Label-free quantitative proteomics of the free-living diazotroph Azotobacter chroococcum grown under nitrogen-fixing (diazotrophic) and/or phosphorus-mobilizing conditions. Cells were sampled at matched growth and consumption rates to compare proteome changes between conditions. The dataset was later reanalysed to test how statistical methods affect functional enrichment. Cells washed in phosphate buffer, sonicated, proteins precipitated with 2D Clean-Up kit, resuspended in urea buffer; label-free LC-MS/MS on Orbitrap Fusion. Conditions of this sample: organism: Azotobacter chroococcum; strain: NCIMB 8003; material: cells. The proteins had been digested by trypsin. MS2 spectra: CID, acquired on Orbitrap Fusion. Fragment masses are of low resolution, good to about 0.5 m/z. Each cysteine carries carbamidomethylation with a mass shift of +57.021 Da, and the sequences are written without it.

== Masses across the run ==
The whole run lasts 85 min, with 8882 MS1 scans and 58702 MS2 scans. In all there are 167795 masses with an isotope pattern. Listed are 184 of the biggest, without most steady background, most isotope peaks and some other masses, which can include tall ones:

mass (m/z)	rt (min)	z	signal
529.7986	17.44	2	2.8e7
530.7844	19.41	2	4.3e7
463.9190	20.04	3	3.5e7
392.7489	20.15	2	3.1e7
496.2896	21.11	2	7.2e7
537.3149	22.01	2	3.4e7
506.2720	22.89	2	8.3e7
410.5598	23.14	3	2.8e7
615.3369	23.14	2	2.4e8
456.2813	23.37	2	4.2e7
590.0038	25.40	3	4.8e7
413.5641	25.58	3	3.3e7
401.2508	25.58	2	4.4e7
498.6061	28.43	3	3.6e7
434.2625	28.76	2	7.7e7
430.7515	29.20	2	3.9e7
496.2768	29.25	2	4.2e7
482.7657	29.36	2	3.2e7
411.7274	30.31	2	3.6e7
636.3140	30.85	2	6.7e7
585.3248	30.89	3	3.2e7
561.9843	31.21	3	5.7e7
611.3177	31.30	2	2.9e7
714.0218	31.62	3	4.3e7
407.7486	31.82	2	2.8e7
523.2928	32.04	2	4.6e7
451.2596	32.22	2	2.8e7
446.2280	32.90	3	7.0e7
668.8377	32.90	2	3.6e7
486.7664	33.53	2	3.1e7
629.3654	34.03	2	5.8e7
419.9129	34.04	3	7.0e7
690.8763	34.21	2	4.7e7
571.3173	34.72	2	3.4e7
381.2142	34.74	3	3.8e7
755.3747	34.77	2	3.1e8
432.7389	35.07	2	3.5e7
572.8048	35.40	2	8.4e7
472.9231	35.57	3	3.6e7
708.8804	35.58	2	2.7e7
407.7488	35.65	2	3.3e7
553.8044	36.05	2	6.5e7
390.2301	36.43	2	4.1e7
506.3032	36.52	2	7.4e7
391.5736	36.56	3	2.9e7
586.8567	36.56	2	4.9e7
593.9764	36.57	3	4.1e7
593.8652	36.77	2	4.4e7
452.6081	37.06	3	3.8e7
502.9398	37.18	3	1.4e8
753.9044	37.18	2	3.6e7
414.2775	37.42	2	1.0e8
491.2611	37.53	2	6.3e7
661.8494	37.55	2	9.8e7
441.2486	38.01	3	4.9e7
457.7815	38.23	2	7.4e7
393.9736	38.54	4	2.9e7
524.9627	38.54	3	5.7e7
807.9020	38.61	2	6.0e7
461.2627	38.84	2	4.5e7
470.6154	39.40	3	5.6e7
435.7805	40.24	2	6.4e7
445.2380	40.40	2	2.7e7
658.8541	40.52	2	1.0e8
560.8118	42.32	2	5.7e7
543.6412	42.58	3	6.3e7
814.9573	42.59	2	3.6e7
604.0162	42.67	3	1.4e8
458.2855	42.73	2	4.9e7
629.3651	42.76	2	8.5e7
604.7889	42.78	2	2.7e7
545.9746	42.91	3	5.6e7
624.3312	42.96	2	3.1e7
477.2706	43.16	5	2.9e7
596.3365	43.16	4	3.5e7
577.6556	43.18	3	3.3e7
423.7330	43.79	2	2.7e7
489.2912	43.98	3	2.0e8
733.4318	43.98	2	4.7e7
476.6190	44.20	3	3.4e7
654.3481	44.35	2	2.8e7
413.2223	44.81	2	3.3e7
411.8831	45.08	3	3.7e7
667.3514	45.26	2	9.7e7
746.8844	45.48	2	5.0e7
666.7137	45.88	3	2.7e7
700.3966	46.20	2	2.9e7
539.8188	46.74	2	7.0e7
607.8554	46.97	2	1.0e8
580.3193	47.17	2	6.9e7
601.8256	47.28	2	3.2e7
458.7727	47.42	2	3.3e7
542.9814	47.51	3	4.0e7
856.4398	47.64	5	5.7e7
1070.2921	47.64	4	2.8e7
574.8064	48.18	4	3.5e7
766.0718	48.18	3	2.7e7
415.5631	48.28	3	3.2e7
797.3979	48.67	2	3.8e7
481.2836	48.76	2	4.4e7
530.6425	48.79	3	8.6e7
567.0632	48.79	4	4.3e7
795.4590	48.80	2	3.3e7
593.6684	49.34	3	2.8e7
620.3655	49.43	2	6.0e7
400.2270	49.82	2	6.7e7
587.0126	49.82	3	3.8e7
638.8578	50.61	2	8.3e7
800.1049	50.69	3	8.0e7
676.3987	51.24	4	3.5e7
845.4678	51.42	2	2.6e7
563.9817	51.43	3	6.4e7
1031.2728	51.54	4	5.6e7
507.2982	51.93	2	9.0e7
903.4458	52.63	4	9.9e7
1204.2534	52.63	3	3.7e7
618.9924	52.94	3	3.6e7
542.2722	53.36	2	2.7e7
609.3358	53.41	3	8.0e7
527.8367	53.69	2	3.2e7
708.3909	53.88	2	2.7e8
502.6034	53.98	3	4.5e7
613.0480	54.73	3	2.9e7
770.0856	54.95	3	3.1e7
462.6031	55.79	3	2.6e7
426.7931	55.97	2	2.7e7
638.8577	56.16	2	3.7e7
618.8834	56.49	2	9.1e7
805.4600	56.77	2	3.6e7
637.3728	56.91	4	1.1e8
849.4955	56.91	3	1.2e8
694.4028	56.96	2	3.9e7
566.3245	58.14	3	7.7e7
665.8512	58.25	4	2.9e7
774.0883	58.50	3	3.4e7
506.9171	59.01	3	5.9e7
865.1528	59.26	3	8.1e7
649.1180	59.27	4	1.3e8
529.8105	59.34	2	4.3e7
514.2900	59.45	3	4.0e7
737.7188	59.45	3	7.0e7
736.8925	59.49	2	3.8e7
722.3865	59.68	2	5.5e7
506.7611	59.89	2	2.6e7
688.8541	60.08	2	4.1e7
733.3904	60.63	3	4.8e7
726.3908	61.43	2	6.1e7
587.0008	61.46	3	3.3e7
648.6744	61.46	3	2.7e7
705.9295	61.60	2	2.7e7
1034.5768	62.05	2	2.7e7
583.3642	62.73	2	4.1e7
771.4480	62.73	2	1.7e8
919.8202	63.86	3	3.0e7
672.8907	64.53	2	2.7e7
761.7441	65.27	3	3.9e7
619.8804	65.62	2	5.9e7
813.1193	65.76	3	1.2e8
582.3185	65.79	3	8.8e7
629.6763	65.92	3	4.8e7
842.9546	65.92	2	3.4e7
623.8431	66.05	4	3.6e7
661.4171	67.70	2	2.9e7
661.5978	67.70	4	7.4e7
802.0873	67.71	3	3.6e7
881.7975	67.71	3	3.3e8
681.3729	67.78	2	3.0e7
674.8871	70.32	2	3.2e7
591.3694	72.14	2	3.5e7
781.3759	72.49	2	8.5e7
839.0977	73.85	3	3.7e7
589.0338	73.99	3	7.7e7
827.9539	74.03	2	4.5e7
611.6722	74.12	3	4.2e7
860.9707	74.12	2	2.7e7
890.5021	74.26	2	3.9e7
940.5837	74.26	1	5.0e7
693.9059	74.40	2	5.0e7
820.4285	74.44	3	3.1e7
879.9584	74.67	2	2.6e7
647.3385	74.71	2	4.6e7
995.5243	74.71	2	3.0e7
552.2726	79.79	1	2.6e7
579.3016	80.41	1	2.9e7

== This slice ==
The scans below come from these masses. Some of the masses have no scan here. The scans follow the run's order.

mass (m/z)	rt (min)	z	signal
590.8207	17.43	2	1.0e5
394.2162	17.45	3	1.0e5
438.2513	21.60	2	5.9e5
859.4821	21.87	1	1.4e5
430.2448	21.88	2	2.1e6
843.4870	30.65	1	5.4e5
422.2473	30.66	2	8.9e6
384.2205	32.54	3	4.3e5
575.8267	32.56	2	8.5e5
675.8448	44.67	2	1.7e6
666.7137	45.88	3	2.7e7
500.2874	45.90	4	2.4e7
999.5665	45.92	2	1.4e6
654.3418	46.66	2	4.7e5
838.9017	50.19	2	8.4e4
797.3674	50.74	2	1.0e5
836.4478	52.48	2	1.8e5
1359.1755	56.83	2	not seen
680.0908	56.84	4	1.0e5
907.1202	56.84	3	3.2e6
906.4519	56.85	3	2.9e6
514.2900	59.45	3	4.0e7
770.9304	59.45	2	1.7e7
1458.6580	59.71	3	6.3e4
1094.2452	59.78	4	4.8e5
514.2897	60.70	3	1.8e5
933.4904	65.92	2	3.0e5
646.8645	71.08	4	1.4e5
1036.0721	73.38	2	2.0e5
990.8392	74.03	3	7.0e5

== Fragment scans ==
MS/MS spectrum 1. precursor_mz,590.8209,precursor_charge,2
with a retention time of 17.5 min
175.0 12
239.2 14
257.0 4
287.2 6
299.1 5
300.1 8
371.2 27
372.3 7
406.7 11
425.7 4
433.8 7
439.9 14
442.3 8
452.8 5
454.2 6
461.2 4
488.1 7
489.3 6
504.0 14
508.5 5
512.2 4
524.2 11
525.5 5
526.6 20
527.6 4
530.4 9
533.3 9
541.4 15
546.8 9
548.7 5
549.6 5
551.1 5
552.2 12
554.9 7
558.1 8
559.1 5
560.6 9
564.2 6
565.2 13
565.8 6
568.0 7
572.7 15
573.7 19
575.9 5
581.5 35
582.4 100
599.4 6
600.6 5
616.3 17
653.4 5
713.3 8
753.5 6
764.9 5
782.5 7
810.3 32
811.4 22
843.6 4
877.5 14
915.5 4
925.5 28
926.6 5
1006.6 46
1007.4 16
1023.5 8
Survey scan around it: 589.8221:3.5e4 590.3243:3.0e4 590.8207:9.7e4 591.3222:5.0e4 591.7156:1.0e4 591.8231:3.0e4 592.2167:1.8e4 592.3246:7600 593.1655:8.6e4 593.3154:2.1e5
Assignment: VRDGHQALER - 99%
What each peak is: {"y(1)": 175.0, "y(4)": 488.1, "y(5)": 616.3, "y(6)": 753.5, "y(7)": 810.3, "y(8)": 925.5, "y(9)(2+)": 541.4, "b(3)": 371.2, "b(5)": 565.2, "b(8)": 877.5, "b(9)": 1006.6, "b(9)(2+)": 504.0, "y(2)-NH3": 287.2, "y(5)-NH3": 599.4, "b(2)-NH3": 239.2, "precursor-H2O(2+)": 581.5, "b(3) 13C": 372.3, "y(8) 13C": 926.6, "b(9) 13C": 1007.4}

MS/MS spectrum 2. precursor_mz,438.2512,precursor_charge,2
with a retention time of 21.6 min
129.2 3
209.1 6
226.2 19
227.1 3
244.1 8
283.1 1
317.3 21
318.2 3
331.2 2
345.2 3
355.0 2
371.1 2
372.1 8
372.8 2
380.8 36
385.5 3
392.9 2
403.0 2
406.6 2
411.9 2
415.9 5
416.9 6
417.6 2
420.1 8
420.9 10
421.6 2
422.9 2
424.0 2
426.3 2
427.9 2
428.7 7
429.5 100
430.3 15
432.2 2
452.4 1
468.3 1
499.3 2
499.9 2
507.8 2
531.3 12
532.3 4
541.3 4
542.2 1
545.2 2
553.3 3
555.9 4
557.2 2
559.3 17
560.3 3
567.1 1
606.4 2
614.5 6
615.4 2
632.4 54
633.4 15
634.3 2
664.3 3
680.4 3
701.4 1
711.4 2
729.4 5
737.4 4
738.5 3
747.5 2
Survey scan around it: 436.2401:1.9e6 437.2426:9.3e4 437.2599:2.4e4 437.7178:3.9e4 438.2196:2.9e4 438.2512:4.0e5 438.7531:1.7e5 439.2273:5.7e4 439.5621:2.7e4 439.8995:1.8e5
Assignment: no peptide assigned

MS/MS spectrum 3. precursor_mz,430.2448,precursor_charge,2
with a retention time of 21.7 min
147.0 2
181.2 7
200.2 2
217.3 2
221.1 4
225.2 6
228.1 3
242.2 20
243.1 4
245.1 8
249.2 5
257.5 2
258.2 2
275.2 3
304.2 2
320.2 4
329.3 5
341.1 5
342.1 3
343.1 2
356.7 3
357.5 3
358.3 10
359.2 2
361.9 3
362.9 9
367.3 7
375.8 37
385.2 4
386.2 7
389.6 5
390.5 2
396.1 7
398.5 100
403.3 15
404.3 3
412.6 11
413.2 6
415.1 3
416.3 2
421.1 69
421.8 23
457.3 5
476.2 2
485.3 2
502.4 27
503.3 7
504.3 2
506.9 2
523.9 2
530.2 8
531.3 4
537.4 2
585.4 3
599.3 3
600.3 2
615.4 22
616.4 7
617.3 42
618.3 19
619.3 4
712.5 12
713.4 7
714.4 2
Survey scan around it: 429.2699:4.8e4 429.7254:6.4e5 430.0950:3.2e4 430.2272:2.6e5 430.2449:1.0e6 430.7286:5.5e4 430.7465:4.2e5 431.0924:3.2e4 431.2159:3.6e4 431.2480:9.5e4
Assignment: M(ox)PLVQQK - 99%
What each peak is: {"y(2)": 275.2, "y(3)": 403.3, "y(4)": 502.4, "y(5)": 615.4, "y(6)": 712.5, "y(6)(2+)": 356.7, "b(2)": 245.1, "b(3)": 358.3, "b(4)": 457.3, "b(5)": 585.4, "y(3)-NH3": 386.2, "y(4)-NH3": 485.3, "precursor-H2O(2+)": 421.1, "b(3) 13C": 359.2, "y(3) 13C": 404.3, "y(4) 13C": 503.3, "y(5) 13C": 616.4}

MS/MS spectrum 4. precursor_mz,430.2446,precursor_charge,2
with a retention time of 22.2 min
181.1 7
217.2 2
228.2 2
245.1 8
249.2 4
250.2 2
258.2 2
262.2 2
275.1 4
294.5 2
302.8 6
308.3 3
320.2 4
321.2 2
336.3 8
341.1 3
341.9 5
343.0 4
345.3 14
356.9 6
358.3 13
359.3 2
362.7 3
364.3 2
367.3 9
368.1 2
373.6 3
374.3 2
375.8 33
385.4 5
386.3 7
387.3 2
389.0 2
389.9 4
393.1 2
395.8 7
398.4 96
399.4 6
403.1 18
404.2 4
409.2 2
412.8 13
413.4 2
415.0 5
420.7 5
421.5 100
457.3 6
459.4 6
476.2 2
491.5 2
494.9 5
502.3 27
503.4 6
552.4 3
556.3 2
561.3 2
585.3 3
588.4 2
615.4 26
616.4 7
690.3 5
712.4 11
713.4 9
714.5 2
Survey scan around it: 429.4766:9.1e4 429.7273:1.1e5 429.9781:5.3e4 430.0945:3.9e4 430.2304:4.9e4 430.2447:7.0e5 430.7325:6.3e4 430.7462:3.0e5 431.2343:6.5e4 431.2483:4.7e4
Same precursor as scan 3. Shared peaks include that scan's b(3), b(4), b(5), y(2), y(3), y(4), y(5) and y(6).
Assignment: M(ox)PLVQQK - 99%
What each peak is: {"y(2)": 275.1, "y(3)": 403.1, "y(4)": 502.3, "y(5)": 615.4, "y(6)": 712.4, "b(2)": 245.1, "b(3)": 358.3, "b(4)": 457.3, "b(5)": 585.3, "b(6)": 713.4, "y(2)-NH3": 258.2, "y(3)-NH3": 386.3, "precursor-H2O(2+)": 421.5, "b(3) 13C": 359.3, "y(3)-NH3 13C": 387.3, "y(3) 13C": 404.2, "y(4) 13C": 503.4, "y(5) 13C": 616.4, "b(6) 13C": 714.5}

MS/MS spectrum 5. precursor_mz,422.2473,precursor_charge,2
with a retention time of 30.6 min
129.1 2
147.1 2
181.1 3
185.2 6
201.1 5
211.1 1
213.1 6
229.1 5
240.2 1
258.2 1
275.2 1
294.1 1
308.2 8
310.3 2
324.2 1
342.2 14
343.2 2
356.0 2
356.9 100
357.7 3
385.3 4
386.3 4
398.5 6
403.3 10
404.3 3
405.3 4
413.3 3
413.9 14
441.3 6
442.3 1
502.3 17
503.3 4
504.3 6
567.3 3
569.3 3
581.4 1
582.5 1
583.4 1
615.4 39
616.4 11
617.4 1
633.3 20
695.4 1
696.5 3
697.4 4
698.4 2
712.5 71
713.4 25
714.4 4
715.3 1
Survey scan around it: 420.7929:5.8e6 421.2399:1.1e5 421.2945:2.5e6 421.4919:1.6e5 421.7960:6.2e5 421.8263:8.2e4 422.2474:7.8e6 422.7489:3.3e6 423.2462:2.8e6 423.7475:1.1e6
Against scan 4, the neutral mass is about 15.99 Da lighter. Shared peaks include that scan's y(2), y(3), y(4), y(5) and y(6). Moved by the same mass: that scan's b(2) to 229.1, b(3) to 342.2, b(4) to 441.3, b(5) to 569.3, b(6) to 697.4.
Assignment: MPLVQQK - 99%
What each peak is: {"y(1)": 147.1, "y(2)": 275.2, "y(3)": 403.3, "y(4)": 502.3, "y(5)": 615.4, "y(5)(2+)": 308.2, "y(6)": 712.5, "y(6)(2+)": 356.9, "b(2)": 229.1, "b(3)": 342.2, "b(4)": 441.3, "b(5)": 569.3, "b(6)": 697.4, "y(3)-H2O": 385.3, "a(2)": 201.1, "y(3) 13C": 404.3, "b(4) 13C": 442.3, "y(4) 13C": 503.3, "y(5) 13C": 616.4, "b(6) 13C": 698.4, "y(6) 13C": 713.4}

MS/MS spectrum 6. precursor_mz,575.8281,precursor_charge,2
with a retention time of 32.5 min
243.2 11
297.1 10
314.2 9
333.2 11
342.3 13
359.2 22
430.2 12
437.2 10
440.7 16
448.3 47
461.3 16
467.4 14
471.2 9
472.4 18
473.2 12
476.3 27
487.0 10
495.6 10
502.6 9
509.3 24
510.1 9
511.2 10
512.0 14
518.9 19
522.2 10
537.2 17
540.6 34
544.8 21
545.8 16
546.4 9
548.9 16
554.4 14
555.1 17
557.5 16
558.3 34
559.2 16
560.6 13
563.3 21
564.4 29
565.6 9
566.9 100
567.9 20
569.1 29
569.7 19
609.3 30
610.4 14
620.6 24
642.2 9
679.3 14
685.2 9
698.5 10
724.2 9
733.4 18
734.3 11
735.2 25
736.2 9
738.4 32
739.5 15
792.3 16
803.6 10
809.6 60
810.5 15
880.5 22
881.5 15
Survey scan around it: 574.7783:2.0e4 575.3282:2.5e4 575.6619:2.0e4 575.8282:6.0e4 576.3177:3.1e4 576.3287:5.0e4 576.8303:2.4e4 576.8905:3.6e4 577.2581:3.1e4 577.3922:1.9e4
Assignment: AGAAAAEHLIAR - 99%
What each peak is: {"y(3)": 359.2, "y(4)": 472.4, "y(5)": 609.3, "y(6)": 738.4, "y(7)": 809.6, "y(8)": 880.5, "y(11)(2+)": 540.6, "b(8)": 679.3, "b(9)": 792.3, "a(5)": 314.2, "b(5) or y(3)-NH3": 342.3, "precursor-H2O(2+)": 566.9, "y(5) 13C": 610.4, "y(6) 13C": 739.5, "y(7) 13C": 810.5, "y(8) 13C": 881.5}

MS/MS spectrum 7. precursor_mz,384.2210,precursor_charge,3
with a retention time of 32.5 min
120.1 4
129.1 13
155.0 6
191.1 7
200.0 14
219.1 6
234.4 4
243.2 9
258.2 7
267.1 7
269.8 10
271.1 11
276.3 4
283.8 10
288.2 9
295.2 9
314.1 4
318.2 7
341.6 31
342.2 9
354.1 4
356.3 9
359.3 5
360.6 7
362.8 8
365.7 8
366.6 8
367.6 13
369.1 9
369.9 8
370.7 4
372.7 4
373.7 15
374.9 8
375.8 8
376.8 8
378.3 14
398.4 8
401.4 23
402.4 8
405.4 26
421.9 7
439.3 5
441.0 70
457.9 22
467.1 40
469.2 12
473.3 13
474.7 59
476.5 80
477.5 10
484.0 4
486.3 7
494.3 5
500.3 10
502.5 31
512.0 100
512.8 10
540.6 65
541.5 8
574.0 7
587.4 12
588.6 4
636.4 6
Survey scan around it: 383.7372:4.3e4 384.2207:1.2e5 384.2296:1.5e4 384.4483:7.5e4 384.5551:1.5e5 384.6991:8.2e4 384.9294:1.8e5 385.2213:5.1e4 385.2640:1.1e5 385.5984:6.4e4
Assignment: AGAAAAEHLIAR - 99%
What each peak is: {"y(3)": 359.3, "y(7)(2+)": 405.4, "y(8)(2+)": 441.0, "y(9)(2+)": 476.5, "y(10)(2+)": 512.0, "y(10)(3+)": 341.6, "y(11)(2+)": 540.6, "b(2)": 129.1, "b(3)": 200.0, "b(4)": 271.1, "b(5) or y(3)-NH3": 342.2, "precursor-H2O(3+)": 378.3}

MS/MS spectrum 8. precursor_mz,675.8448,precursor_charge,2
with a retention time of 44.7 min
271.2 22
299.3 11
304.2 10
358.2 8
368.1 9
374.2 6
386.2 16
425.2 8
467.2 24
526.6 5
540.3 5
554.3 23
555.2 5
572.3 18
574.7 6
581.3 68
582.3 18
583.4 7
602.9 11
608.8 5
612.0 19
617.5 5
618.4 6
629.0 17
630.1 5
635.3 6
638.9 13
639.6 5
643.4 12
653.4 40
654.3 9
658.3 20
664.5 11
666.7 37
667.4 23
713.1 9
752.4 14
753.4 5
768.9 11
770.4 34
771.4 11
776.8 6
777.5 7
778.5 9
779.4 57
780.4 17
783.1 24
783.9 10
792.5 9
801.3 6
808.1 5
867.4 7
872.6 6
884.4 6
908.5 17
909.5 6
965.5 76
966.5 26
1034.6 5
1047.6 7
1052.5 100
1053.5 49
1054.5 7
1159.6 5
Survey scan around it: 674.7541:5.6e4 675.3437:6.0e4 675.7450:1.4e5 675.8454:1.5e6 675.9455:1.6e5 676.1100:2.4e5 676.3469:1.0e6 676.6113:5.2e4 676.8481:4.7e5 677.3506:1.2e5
Assignment: GAGLSGEVVNYER - 99%
What each peak is: {"y(2)": 304.2, "y(3)": 467.2, "y(4)": 581.3, "y(6)": 779.4, "y(7)": 908.5, "y(8)": 965.5, "y(9)": 1052.5, "y(11)(2+)": 612.0, "b(4)": 299.3, "b(5)": 386.2, "b(7)": 572.3, "b(9)": 770.4, "b(10)": 884.4, "b(11)": 1047.6, "y(9)-H2O": 1034.6, "b(5)-H2O": 368.1, "b(6)-H2O": 425.2, "b(7)-H2O": 554.3, "b(8)-H2O": 653.4, "b(9)-H2O": 752.4, "b(10)-NH3": 867.4, "b(12)-NH3": 1159.6, "a(4)": 271.2, "a(5)": 358.2, "a(8)": 643.4, "precursor-H2O(2+)": 666.7, "b(7)-H2O 13C": 555.2, "y(4) 13C": 582.3, "b(8)-H2O 13C": 654.3, "b(9)-H2O 13C": 753.4, "b(9) 13C": 771.4, "y(6) 13C": 780.4, "y(7) 13C": 909.5, "y(8) 13C": 966.5, "y(9) 13C": 1053.5}

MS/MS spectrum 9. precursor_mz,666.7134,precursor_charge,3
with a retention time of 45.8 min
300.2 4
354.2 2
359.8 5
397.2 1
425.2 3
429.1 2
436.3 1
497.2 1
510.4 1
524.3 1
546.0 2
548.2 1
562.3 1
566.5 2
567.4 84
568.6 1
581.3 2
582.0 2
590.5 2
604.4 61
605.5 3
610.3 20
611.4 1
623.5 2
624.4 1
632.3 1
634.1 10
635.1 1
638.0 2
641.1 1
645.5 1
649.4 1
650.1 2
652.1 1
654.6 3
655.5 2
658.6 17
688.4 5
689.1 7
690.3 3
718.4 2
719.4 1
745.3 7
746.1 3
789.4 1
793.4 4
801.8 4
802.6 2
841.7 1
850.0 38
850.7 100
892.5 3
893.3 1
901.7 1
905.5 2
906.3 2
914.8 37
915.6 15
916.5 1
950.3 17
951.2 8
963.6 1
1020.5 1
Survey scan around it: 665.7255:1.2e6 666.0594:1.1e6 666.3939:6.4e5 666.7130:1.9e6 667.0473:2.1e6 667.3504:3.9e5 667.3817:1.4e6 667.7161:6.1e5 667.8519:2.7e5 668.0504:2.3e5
Assignment: VAEPLITLAKEDSVSNRR - 99%
What each peak is: {"y(6)(2+)": 359.8, "y(11)(2+)": 638.0, "y(12)(2+)": 688.4, "y(14)(2+)": 801.8, "y(15)(2+)": 850.0, "y(15)(3+)": 567.4, "y(16)(2+)": 914.8, "y(16)(3+)": 610.3, "y(17)(2+)": 950.3, "y(17)(3+)": 634.1, "b(3)": 300.2, "y(16)-H2O(2+)": 905.5}

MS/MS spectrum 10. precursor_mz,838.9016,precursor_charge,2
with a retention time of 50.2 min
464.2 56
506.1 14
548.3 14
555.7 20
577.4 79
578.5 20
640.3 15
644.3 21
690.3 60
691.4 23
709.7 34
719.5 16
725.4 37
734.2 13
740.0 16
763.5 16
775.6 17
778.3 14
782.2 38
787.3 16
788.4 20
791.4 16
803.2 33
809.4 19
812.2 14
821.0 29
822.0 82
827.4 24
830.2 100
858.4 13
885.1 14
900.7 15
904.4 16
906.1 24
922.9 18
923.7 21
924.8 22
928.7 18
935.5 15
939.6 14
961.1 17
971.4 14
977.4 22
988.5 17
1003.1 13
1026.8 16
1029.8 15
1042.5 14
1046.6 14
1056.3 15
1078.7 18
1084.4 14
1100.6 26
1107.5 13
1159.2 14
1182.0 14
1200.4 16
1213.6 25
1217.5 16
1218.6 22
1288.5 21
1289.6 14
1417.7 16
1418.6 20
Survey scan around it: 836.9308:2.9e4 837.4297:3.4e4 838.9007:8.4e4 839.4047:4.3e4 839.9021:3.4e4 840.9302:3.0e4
Assignment: CVEAGNDQLILCER - 99%
What each peak is: {"y(3)": 464.2, "y(4)": 577.4, "y(5)": 690.3, "y(6)": 803.2, "y(8)": 1046.6, "y(10)": 1217.5, "y(11)": 1288.5, "y(12)": 1417.7, "y(12)(2+)": 709.7, "b(10)": 1100.6, "b(11)": 1213.6, "precursor-H2O(2+)": 830.2, "y(4) 13C": 578.5, "y(5) 13C": 691.4, "y(11) 13C": 1289.6}

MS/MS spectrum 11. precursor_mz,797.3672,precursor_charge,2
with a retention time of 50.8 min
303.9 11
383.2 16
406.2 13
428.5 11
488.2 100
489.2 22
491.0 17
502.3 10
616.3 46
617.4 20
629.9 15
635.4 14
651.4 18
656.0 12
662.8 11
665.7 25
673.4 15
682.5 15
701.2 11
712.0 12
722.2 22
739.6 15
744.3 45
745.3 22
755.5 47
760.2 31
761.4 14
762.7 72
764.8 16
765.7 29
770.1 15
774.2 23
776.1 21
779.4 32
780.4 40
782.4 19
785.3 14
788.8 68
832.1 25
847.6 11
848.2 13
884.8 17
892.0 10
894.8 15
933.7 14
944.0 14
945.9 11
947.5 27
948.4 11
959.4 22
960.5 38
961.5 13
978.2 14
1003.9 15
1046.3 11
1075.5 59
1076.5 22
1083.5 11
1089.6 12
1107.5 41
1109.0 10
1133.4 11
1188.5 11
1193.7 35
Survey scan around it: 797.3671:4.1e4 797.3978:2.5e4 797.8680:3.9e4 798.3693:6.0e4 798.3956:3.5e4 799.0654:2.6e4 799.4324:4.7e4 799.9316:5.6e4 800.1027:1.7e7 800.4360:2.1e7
Assignment: YELLGADSEDPNDR - 99%
What each peak is: {"y(5)": 616.3, "y(8)": 947.5, "y(10)": 1075.5, "y(11)": 1188.5, "y(12)(2+)": 651.4, "b(3)": 406.2, "b(9)-H2O": 960.5, "precursor-H2O(2+)": 788.8, "y(5) 13C": 617.4, "y(8) 13C": 948.4, "b(9)-H2O 13C": 961.5, "y(10) 13C": 1076.5}

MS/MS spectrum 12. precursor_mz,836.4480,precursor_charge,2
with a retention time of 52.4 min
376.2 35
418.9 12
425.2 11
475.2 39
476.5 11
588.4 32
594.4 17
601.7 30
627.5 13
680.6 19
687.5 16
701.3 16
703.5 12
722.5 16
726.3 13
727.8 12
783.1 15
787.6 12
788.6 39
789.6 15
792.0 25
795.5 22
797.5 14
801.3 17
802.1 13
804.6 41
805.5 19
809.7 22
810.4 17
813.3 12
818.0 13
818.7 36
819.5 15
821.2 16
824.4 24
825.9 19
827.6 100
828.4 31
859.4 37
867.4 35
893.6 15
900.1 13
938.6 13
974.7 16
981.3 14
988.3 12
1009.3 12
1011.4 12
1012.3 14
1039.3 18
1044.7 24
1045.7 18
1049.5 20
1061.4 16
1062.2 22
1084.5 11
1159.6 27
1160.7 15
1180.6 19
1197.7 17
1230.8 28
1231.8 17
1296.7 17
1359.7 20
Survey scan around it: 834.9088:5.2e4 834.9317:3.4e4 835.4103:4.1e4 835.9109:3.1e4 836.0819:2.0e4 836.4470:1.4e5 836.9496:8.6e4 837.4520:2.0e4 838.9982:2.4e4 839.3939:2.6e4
Assignment: QAIEADGQASLLVSGGR - 99%
What each peak is: {"y(4)": 376.2, "y(5)": 475.2, "y(6)": 588.4, "y(7)": 701.3, "y(8)": 788.6, "y(9)": 859.4, "y(11)": 1044.7, "y(12)": 1159.6, "y(13)": 1230.8, "y(14)": 1359.7, "y(14)(2+)": 680.6, "b(8)": 813.3, "b(11)": 1084.5, "b(12)": 1197.7, "b(13)": 1296.7, "b(4)-NH3": 425.2, "b(9)-NH3": 867.4, "b(12)-NH3": 1180.6, "precursor-H2O(2+)": 827.6, "y(8) 13C": 789.6, "y(11) 13C": 1045.7, "y(12) 13C": 1160.7, "y(13) 13C": 1231.8}

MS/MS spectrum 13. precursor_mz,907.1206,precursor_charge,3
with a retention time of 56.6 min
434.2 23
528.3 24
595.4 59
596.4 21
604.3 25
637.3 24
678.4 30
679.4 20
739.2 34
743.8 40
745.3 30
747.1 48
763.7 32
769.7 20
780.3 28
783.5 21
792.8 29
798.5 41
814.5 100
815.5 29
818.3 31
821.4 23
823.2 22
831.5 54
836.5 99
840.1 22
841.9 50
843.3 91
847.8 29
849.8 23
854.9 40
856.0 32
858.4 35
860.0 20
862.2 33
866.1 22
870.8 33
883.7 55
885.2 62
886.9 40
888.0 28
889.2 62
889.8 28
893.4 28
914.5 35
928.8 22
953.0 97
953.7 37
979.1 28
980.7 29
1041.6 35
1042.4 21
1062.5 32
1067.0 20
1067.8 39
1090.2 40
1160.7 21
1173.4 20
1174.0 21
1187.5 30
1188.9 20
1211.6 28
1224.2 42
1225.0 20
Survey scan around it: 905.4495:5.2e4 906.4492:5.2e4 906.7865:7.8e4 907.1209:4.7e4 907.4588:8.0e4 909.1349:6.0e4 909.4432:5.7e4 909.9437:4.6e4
Assignment: AGGAPAGLPAPAAAGAAEMGSPVGNDQQQR via the M+2 peak - 50%
What each peak is: {"y(9)": 1041.6, "y(16)(2+)": 823.2, "y(17)(2+)": 858.4, "y(22)(2+)": 1062.5, "b(8)": 595.4, "b(17)(2+)": 637.3, "b(8) 13C": 596.4}

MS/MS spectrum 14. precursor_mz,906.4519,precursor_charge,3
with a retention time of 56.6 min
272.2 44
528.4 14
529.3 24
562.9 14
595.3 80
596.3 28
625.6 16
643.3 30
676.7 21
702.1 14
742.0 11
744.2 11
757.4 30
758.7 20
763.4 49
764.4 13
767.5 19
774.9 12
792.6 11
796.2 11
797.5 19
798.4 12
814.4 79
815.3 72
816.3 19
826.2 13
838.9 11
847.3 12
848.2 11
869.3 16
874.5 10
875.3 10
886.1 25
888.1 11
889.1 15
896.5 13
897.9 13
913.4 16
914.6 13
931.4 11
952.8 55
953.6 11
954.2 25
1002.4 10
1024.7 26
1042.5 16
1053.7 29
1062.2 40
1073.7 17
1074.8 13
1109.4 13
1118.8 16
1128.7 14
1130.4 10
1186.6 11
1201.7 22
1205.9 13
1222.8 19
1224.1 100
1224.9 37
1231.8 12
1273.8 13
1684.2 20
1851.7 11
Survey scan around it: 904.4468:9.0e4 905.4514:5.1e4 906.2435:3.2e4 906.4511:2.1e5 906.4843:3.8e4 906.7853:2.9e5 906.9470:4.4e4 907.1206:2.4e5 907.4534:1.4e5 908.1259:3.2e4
Assignment: AGGAPAGLPAPAAAGAAEMGSPVGNDQQQR - 90%
What each peak is: {"y(10)": 1128.7, "y(22)(2+)": 1062.2, "y(23)(2+)": 1118.8, "b(8)": 595.3, "b(10)": 763.4, "b(12)": 931.4, "b(13)": 1002.4, "b(14)": 1073.7, "b(15)": 1130.4, "b(16)": 1201.7, "b(21)(2+)": 838.9, "b(12)-H2O": 913.4, "b(8) 13C": 596.3, "b(10) 13C": 764.4, "b(14) 13C": 1074.8}

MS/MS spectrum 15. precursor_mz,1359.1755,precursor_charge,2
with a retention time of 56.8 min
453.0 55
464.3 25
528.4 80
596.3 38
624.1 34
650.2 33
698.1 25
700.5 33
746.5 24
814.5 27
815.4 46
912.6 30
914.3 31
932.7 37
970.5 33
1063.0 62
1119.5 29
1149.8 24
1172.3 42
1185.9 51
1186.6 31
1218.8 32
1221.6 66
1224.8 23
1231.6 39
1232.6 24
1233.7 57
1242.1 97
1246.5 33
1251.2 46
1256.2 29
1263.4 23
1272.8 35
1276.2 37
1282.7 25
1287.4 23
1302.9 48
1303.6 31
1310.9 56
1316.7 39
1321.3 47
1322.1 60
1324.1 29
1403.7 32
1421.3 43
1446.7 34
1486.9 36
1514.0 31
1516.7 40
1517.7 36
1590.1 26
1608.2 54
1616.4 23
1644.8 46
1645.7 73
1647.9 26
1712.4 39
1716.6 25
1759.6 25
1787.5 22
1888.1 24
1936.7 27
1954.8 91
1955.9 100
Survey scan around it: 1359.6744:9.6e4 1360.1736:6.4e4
Assignment: AGGAPAGLPAPAAAGAAEMGSPVGNDQQQR - 90%
What each peak is: {"y(11)": 1185.9, "y(12)": 1316.7, "y(14)": 1516.7, "y(16)": 1644.8, "y(20)": 1954.8, "y(29)(2+)": 1324.1, "b(17)": 1272.8, "b(20)": 1590.1, "b(7)-H2O": 464.3, "b(10)-NH3": 746.5, "y(14) 13C": 1517.7, "y(20) 13C": 1955.9}

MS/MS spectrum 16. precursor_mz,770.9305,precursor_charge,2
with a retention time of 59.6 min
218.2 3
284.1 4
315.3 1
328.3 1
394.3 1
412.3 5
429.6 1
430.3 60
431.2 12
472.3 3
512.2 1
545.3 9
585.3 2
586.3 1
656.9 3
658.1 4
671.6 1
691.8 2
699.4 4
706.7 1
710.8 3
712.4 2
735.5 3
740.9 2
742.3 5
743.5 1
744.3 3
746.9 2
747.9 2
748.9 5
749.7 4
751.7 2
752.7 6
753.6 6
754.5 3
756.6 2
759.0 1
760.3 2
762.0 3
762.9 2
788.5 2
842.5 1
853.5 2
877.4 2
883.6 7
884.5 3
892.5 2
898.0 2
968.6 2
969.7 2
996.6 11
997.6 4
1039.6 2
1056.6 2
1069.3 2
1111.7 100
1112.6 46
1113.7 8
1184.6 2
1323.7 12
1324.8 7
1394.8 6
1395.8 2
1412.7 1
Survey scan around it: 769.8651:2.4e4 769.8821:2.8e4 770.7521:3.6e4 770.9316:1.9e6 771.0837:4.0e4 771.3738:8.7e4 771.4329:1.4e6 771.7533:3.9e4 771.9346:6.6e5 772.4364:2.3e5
Assignment: SLRDINALLDPDAK - 99%
What each peak is: {"y(2)": 218.2, "y(4)": 430.3, "y(5)": 545.3, "b(4)": 472.3, "b(6)": 699.4, "b(8)": 883.6, "b(9)": 996.6, "b(10)": 1111.7, "b(12)": 1323.7, "b(13)": 1394.8, "y(4)-H2O": 412.3, "precursor-H2O(2+)": 762.0, "y(4) 13C": 431.2, "b(8) 13C": 884.5, "b(9) 13C": 997.6, "b(10) 13C": 1112.6, "b(12) 13C": 1324.8, "b(13) 13C": 1395.8}

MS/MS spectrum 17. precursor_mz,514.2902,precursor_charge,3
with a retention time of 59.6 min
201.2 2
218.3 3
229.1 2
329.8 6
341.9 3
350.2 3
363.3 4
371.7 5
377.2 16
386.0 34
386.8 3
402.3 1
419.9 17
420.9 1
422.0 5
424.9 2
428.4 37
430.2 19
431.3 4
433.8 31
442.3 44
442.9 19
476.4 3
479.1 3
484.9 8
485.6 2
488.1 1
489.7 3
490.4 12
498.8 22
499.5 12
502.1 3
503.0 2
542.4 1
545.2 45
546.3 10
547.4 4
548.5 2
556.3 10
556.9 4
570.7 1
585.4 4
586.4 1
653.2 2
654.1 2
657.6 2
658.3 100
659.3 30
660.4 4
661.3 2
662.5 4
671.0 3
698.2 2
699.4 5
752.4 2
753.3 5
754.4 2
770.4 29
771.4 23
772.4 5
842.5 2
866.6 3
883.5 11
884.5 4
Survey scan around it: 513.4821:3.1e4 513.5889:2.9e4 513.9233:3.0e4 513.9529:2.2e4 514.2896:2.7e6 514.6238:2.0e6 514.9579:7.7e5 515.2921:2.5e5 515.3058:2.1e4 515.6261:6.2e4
The same neutral mass as scan 16, at another charge and at about the same time. Recurring here: that scan's b(6), b(8), y(2), y(4) and y(5).
Assignment: SLRDINALLDPDAK - 99%
What each peak is: {"y(2)": 218.3, "y(4)": 430.2, "y(5)": 545.2, "y(6)": 658.3, "y(8)": 842.5, "y(8)(2+)": 422.0, "y(12)(2+)": 671.0, "b(5)": 585.4, "b(6)": 699.4, "b(6)(2+)": 350.2, "b(7)": 770.4, "b(7)(2+)": 386.0, "b(8)": 883.5, "b(8)(2+)": 442.3, "b(9)(2+)": 498.8, "b(10)(2+)": 556.3, "y(4) 13C": 431.3, "y(5) 13C": 546.3, "b(5) 13C": 586.4, "y(6) 13C": 659.3, "b(8) 13C": 884.5}

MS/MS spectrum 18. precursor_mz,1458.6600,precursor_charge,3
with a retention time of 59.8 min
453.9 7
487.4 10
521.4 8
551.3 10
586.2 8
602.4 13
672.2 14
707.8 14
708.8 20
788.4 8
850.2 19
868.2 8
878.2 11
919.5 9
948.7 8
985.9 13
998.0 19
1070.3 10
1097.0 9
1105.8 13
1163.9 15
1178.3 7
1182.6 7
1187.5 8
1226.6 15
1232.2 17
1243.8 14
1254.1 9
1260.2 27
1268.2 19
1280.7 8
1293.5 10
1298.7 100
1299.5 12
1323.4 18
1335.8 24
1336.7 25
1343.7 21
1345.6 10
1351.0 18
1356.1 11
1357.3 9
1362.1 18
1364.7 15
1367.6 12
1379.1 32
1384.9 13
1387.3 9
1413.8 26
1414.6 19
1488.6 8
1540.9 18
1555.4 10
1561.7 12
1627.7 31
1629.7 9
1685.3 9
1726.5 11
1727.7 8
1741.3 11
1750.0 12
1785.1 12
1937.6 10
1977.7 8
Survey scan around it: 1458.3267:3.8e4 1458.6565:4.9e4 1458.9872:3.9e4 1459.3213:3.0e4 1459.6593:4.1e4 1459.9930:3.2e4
Assignment: CASEYTYEDGTQLVCPECAHEWSADGTAEAPVEGDKVIK via the M+1 peak - 90%
What each peak is: {"y(4)": 487.4, "y(5)": 602.4, "y(7)": 788.4, "y(14)": 1413.8, "y(20)(2+)": 1070.3, "y(21)(2+)": 1105.8, "y(24)(2+)": 1298.7, "y(25)(2+)": 1379.1, "y(25)(3+)": 919.5, "y(30)(2+)": 1627.7, "y(31)(2+)": 1685.3, "y(32)(2+)": 1750.0, "y(14) 13C": 1414.6}

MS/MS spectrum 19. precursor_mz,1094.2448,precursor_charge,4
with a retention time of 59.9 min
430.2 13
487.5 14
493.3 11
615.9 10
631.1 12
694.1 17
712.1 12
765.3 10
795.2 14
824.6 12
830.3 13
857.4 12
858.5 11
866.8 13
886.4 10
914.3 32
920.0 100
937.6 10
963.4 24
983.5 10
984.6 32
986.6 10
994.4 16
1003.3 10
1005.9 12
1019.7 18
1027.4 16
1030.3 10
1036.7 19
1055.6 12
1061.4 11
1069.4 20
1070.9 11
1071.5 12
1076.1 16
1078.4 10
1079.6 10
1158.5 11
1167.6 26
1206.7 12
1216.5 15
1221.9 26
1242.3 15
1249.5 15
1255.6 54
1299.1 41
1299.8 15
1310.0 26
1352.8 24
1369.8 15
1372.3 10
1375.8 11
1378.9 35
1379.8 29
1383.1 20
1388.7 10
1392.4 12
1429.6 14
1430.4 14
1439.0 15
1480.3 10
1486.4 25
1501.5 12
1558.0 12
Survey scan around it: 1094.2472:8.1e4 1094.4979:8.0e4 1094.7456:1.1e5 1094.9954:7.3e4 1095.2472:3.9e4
Assignment: CASEYTYEDGTQLVCPECAHEWSADGTAEAPVEGDKVIK via the M+1 peak - 90%
What each peak is: {"y(4)": 487.5, "y(9)": 984.6, "y(10)": 1055.6, "y(12)": 1255.6, "y(24)(2+)": 1299.1, "y(25)(2+)": 1378.9, "b(6)": 712.1, "y(11)-NH3": 1167.6, "b(4)-H2O": 430.2, "b(7)-H2O": 857.4, "b(10)-H2O": 1158.5, "b(13)-NH3": 1501.5}

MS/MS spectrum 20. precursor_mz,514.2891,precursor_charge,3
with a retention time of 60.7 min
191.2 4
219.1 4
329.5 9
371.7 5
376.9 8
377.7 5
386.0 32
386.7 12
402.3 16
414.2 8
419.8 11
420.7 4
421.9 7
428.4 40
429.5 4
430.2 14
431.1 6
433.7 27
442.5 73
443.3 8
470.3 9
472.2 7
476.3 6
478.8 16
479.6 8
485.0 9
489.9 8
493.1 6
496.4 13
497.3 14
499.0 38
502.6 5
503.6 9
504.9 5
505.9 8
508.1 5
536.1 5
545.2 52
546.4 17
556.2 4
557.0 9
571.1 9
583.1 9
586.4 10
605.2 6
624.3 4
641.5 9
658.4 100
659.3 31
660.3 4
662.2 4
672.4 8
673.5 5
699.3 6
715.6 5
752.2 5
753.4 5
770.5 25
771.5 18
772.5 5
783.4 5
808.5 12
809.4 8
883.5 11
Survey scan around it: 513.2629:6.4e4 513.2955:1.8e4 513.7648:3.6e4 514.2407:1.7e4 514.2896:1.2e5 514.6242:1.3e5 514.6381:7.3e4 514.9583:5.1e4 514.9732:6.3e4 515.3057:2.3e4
The same neutral mass as scan 16, at another charge. Recurring here: scan 16's b(4), b(8), y(4) and y(5).
Assignment: SLRDINALLDPDAK - 99%
What each peak is: {"y(4)": 430.2, "y(5)": 545.2, "y(6)": 658.4, "y(8)(2+)": 421.9, "y(9)(2+)": 478.8, "b(4)": 472.2, "b(7)": 770.5, "b(7)(2+)": 386.0, "b(8)": 883.5, "b(8)(2+)": 442.5, "b(9)(2+)": 499.0, "b(7)-H2O(2+)": 376.9, "b(9)-H2O(2+)": 489.9, "b(8)-NH3(2+) or b(8)-H2O(2+)": 433.7, "y(4) 13C": 431.1, "y(5) 13C": 546.4, "y(6) 13C": 659.3}

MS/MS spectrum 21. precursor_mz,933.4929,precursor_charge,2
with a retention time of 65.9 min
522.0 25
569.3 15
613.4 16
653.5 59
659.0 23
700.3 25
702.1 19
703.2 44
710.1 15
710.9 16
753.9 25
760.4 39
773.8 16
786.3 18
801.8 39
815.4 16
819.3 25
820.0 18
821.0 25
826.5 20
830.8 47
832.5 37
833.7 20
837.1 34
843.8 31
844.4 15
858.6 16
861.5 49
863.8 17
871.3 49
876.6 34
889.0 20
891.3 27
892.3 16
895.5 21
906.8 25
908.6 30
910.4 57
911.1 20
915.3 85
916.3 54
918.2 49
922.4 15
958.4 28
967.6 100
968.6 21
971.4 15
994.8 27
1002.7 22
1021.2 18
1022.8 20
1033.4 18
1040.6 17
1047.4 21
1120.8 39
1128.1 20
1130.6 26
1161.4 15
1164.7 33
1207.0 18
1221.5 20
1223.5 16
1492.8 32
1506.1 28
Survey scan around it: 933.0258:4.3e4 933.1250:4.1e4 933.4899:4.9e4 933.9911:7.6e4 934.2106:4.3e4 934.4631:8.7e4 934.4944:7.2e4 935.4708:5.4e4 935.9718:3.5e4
Assignment: not identified

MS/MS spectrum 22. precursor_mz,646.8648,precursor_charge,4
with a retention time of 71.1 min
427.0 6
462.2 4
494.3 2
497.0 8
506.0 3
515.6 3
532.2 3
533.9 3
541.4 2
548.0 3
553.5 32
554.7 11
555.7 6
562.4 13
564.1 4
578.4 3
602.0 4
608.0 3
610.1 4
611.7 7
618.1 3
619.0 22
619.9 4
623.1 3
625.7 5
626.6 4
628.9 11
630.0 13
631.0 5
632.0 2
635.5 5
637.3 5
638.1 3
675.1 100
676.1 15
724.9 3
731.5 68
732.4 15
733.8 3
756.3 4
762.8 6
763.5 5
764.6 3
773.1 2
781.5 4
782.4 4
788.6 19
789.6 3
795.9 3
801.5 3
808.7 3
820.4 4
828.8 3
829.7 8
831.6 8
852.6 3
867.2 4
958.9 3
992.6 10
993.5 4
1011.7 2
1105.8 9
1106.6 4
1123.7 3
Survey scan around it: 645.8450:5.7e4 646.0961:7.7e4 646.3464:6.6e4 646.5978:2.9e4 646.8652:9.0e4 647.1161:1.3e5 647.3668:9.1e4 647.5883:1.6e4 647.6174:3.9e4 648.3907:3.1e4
Assignment: AGAVNAALLAASILGGQHPQFHEALK - 99%
What each peak is: {"y(12)(2+)": 675.1, "y(13)(2+)": 731.5, "y(15)(2+)": 831.6, "b(9)": 781.5, "b(10)": 852.6, "b(13)": 1123.7, "b(13)(2+)": 562.4, "b(14)(2+)": 619.0, "b(12)-H2O": 992.6, "b(13)-H2O": 1105.8, "b(13)-H2O(2+)": 553.5}

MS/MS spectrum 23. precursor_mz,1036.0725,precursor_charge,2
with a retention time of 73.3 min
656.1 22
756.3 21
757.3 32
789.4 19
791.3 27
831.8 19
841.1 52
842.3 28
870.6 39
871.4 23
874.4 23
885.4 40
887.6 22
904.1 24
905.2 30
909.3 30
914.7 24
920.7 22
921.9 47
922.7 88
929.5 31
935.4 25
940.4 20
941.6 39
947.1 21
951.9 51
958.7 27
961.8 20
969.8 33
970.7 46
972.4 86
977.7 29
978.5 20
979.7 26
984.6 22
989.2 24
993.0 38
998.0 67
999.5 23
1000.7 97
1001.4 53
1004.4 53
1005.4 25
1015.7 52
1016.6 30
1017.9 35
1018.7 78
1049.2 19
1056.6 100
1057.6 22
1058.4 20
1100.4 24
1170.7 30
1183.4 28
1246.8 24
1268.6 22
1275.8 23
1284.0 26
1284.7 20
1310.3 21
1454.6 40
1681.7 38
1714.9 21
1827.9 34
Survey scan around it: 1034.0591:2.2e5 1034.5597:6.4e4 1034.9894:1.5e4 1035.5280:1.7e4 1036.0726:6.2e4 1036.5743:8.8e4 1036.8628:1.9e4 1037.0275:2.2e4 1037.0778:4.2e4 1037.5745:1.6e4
Assignment: GGLYPETALVSVNAQDVLPK - 90%
What each peak is: {"y(14)": 1454.6, "y(16)(2+)": 841.1, "y(17)(2+)": 922.7, "b(8)": 789.4, "b(17)": 1714.9, "b(18)": 1827.9, "b(13)-NH3": 1284.7, "a(9)": 874.4}

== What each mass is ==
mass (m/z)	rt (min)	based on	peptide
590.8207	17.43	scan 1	VRDGHQALER
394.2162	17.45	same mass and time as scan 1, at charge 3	VRDGHQALER
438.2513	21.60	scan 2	not assigned
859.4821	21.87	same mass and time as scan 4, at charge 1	M(ox)PLVQQK
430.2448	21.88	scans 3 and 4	M(ox)PLVQQK
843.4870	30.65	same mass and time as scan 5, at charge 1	MPLVQQK
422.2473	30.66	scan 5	MPLVQQK
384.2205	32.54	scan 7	AGAAAAEHLIAR
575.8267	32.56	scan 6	AGAAAAEHLIAR
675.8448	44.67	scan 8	GAGLSGEVVNYER
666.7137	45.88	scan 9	VAEPLITLAKEDSVSNRR
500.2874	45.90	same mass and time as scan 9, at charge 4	VAEPLITLAKEDSVSNRR
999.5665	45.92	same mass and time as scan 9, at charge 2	VAEPLITLAKEDSVSNRR
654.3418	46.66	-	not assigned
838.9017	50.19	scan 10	CVEAGNDQLILCER
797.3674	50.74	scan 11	YELLGADSEDPNDR
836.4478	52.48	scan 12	QAIEADGQASLLVSGGR
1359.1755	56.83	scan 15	AGGAPAGLPAPAAAGAAEMGSPVGNDQQQR
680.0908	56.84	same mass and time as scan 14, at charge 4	AGGAPAGLPAPAAAGAAEMGSPVGNDQQQR
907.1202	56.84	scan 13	AGGAPAGLPAPAAAGAAEMGSPVGNDQQQR via the M+2 peak (uncertain)
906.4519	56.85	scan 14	AGGAPAGLPAPAAAGAAEMGSPVGNDQQQR
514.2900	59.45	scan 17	SLRDINALLDPDAK
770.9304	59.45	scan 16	SLRDINALLDPDAK
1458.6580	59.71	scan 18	CASEYTYEDGTQLVCPECAHEWSADGTAEAPVEGDKVIK via the M+1 peak
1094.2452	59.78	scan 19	CASEYTYEDGTQLVCPECAHEWSADGTAEAPVEGDKVIK via the M+1 peak
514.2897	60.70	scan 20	SLRDINALLDPDAK
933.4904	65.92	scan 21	not assigned
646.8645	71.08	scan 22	AGAVNAALLAASILGGQHPQFHEALK
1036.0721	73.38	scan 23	GGLYPETALVSVNAQDVLPK
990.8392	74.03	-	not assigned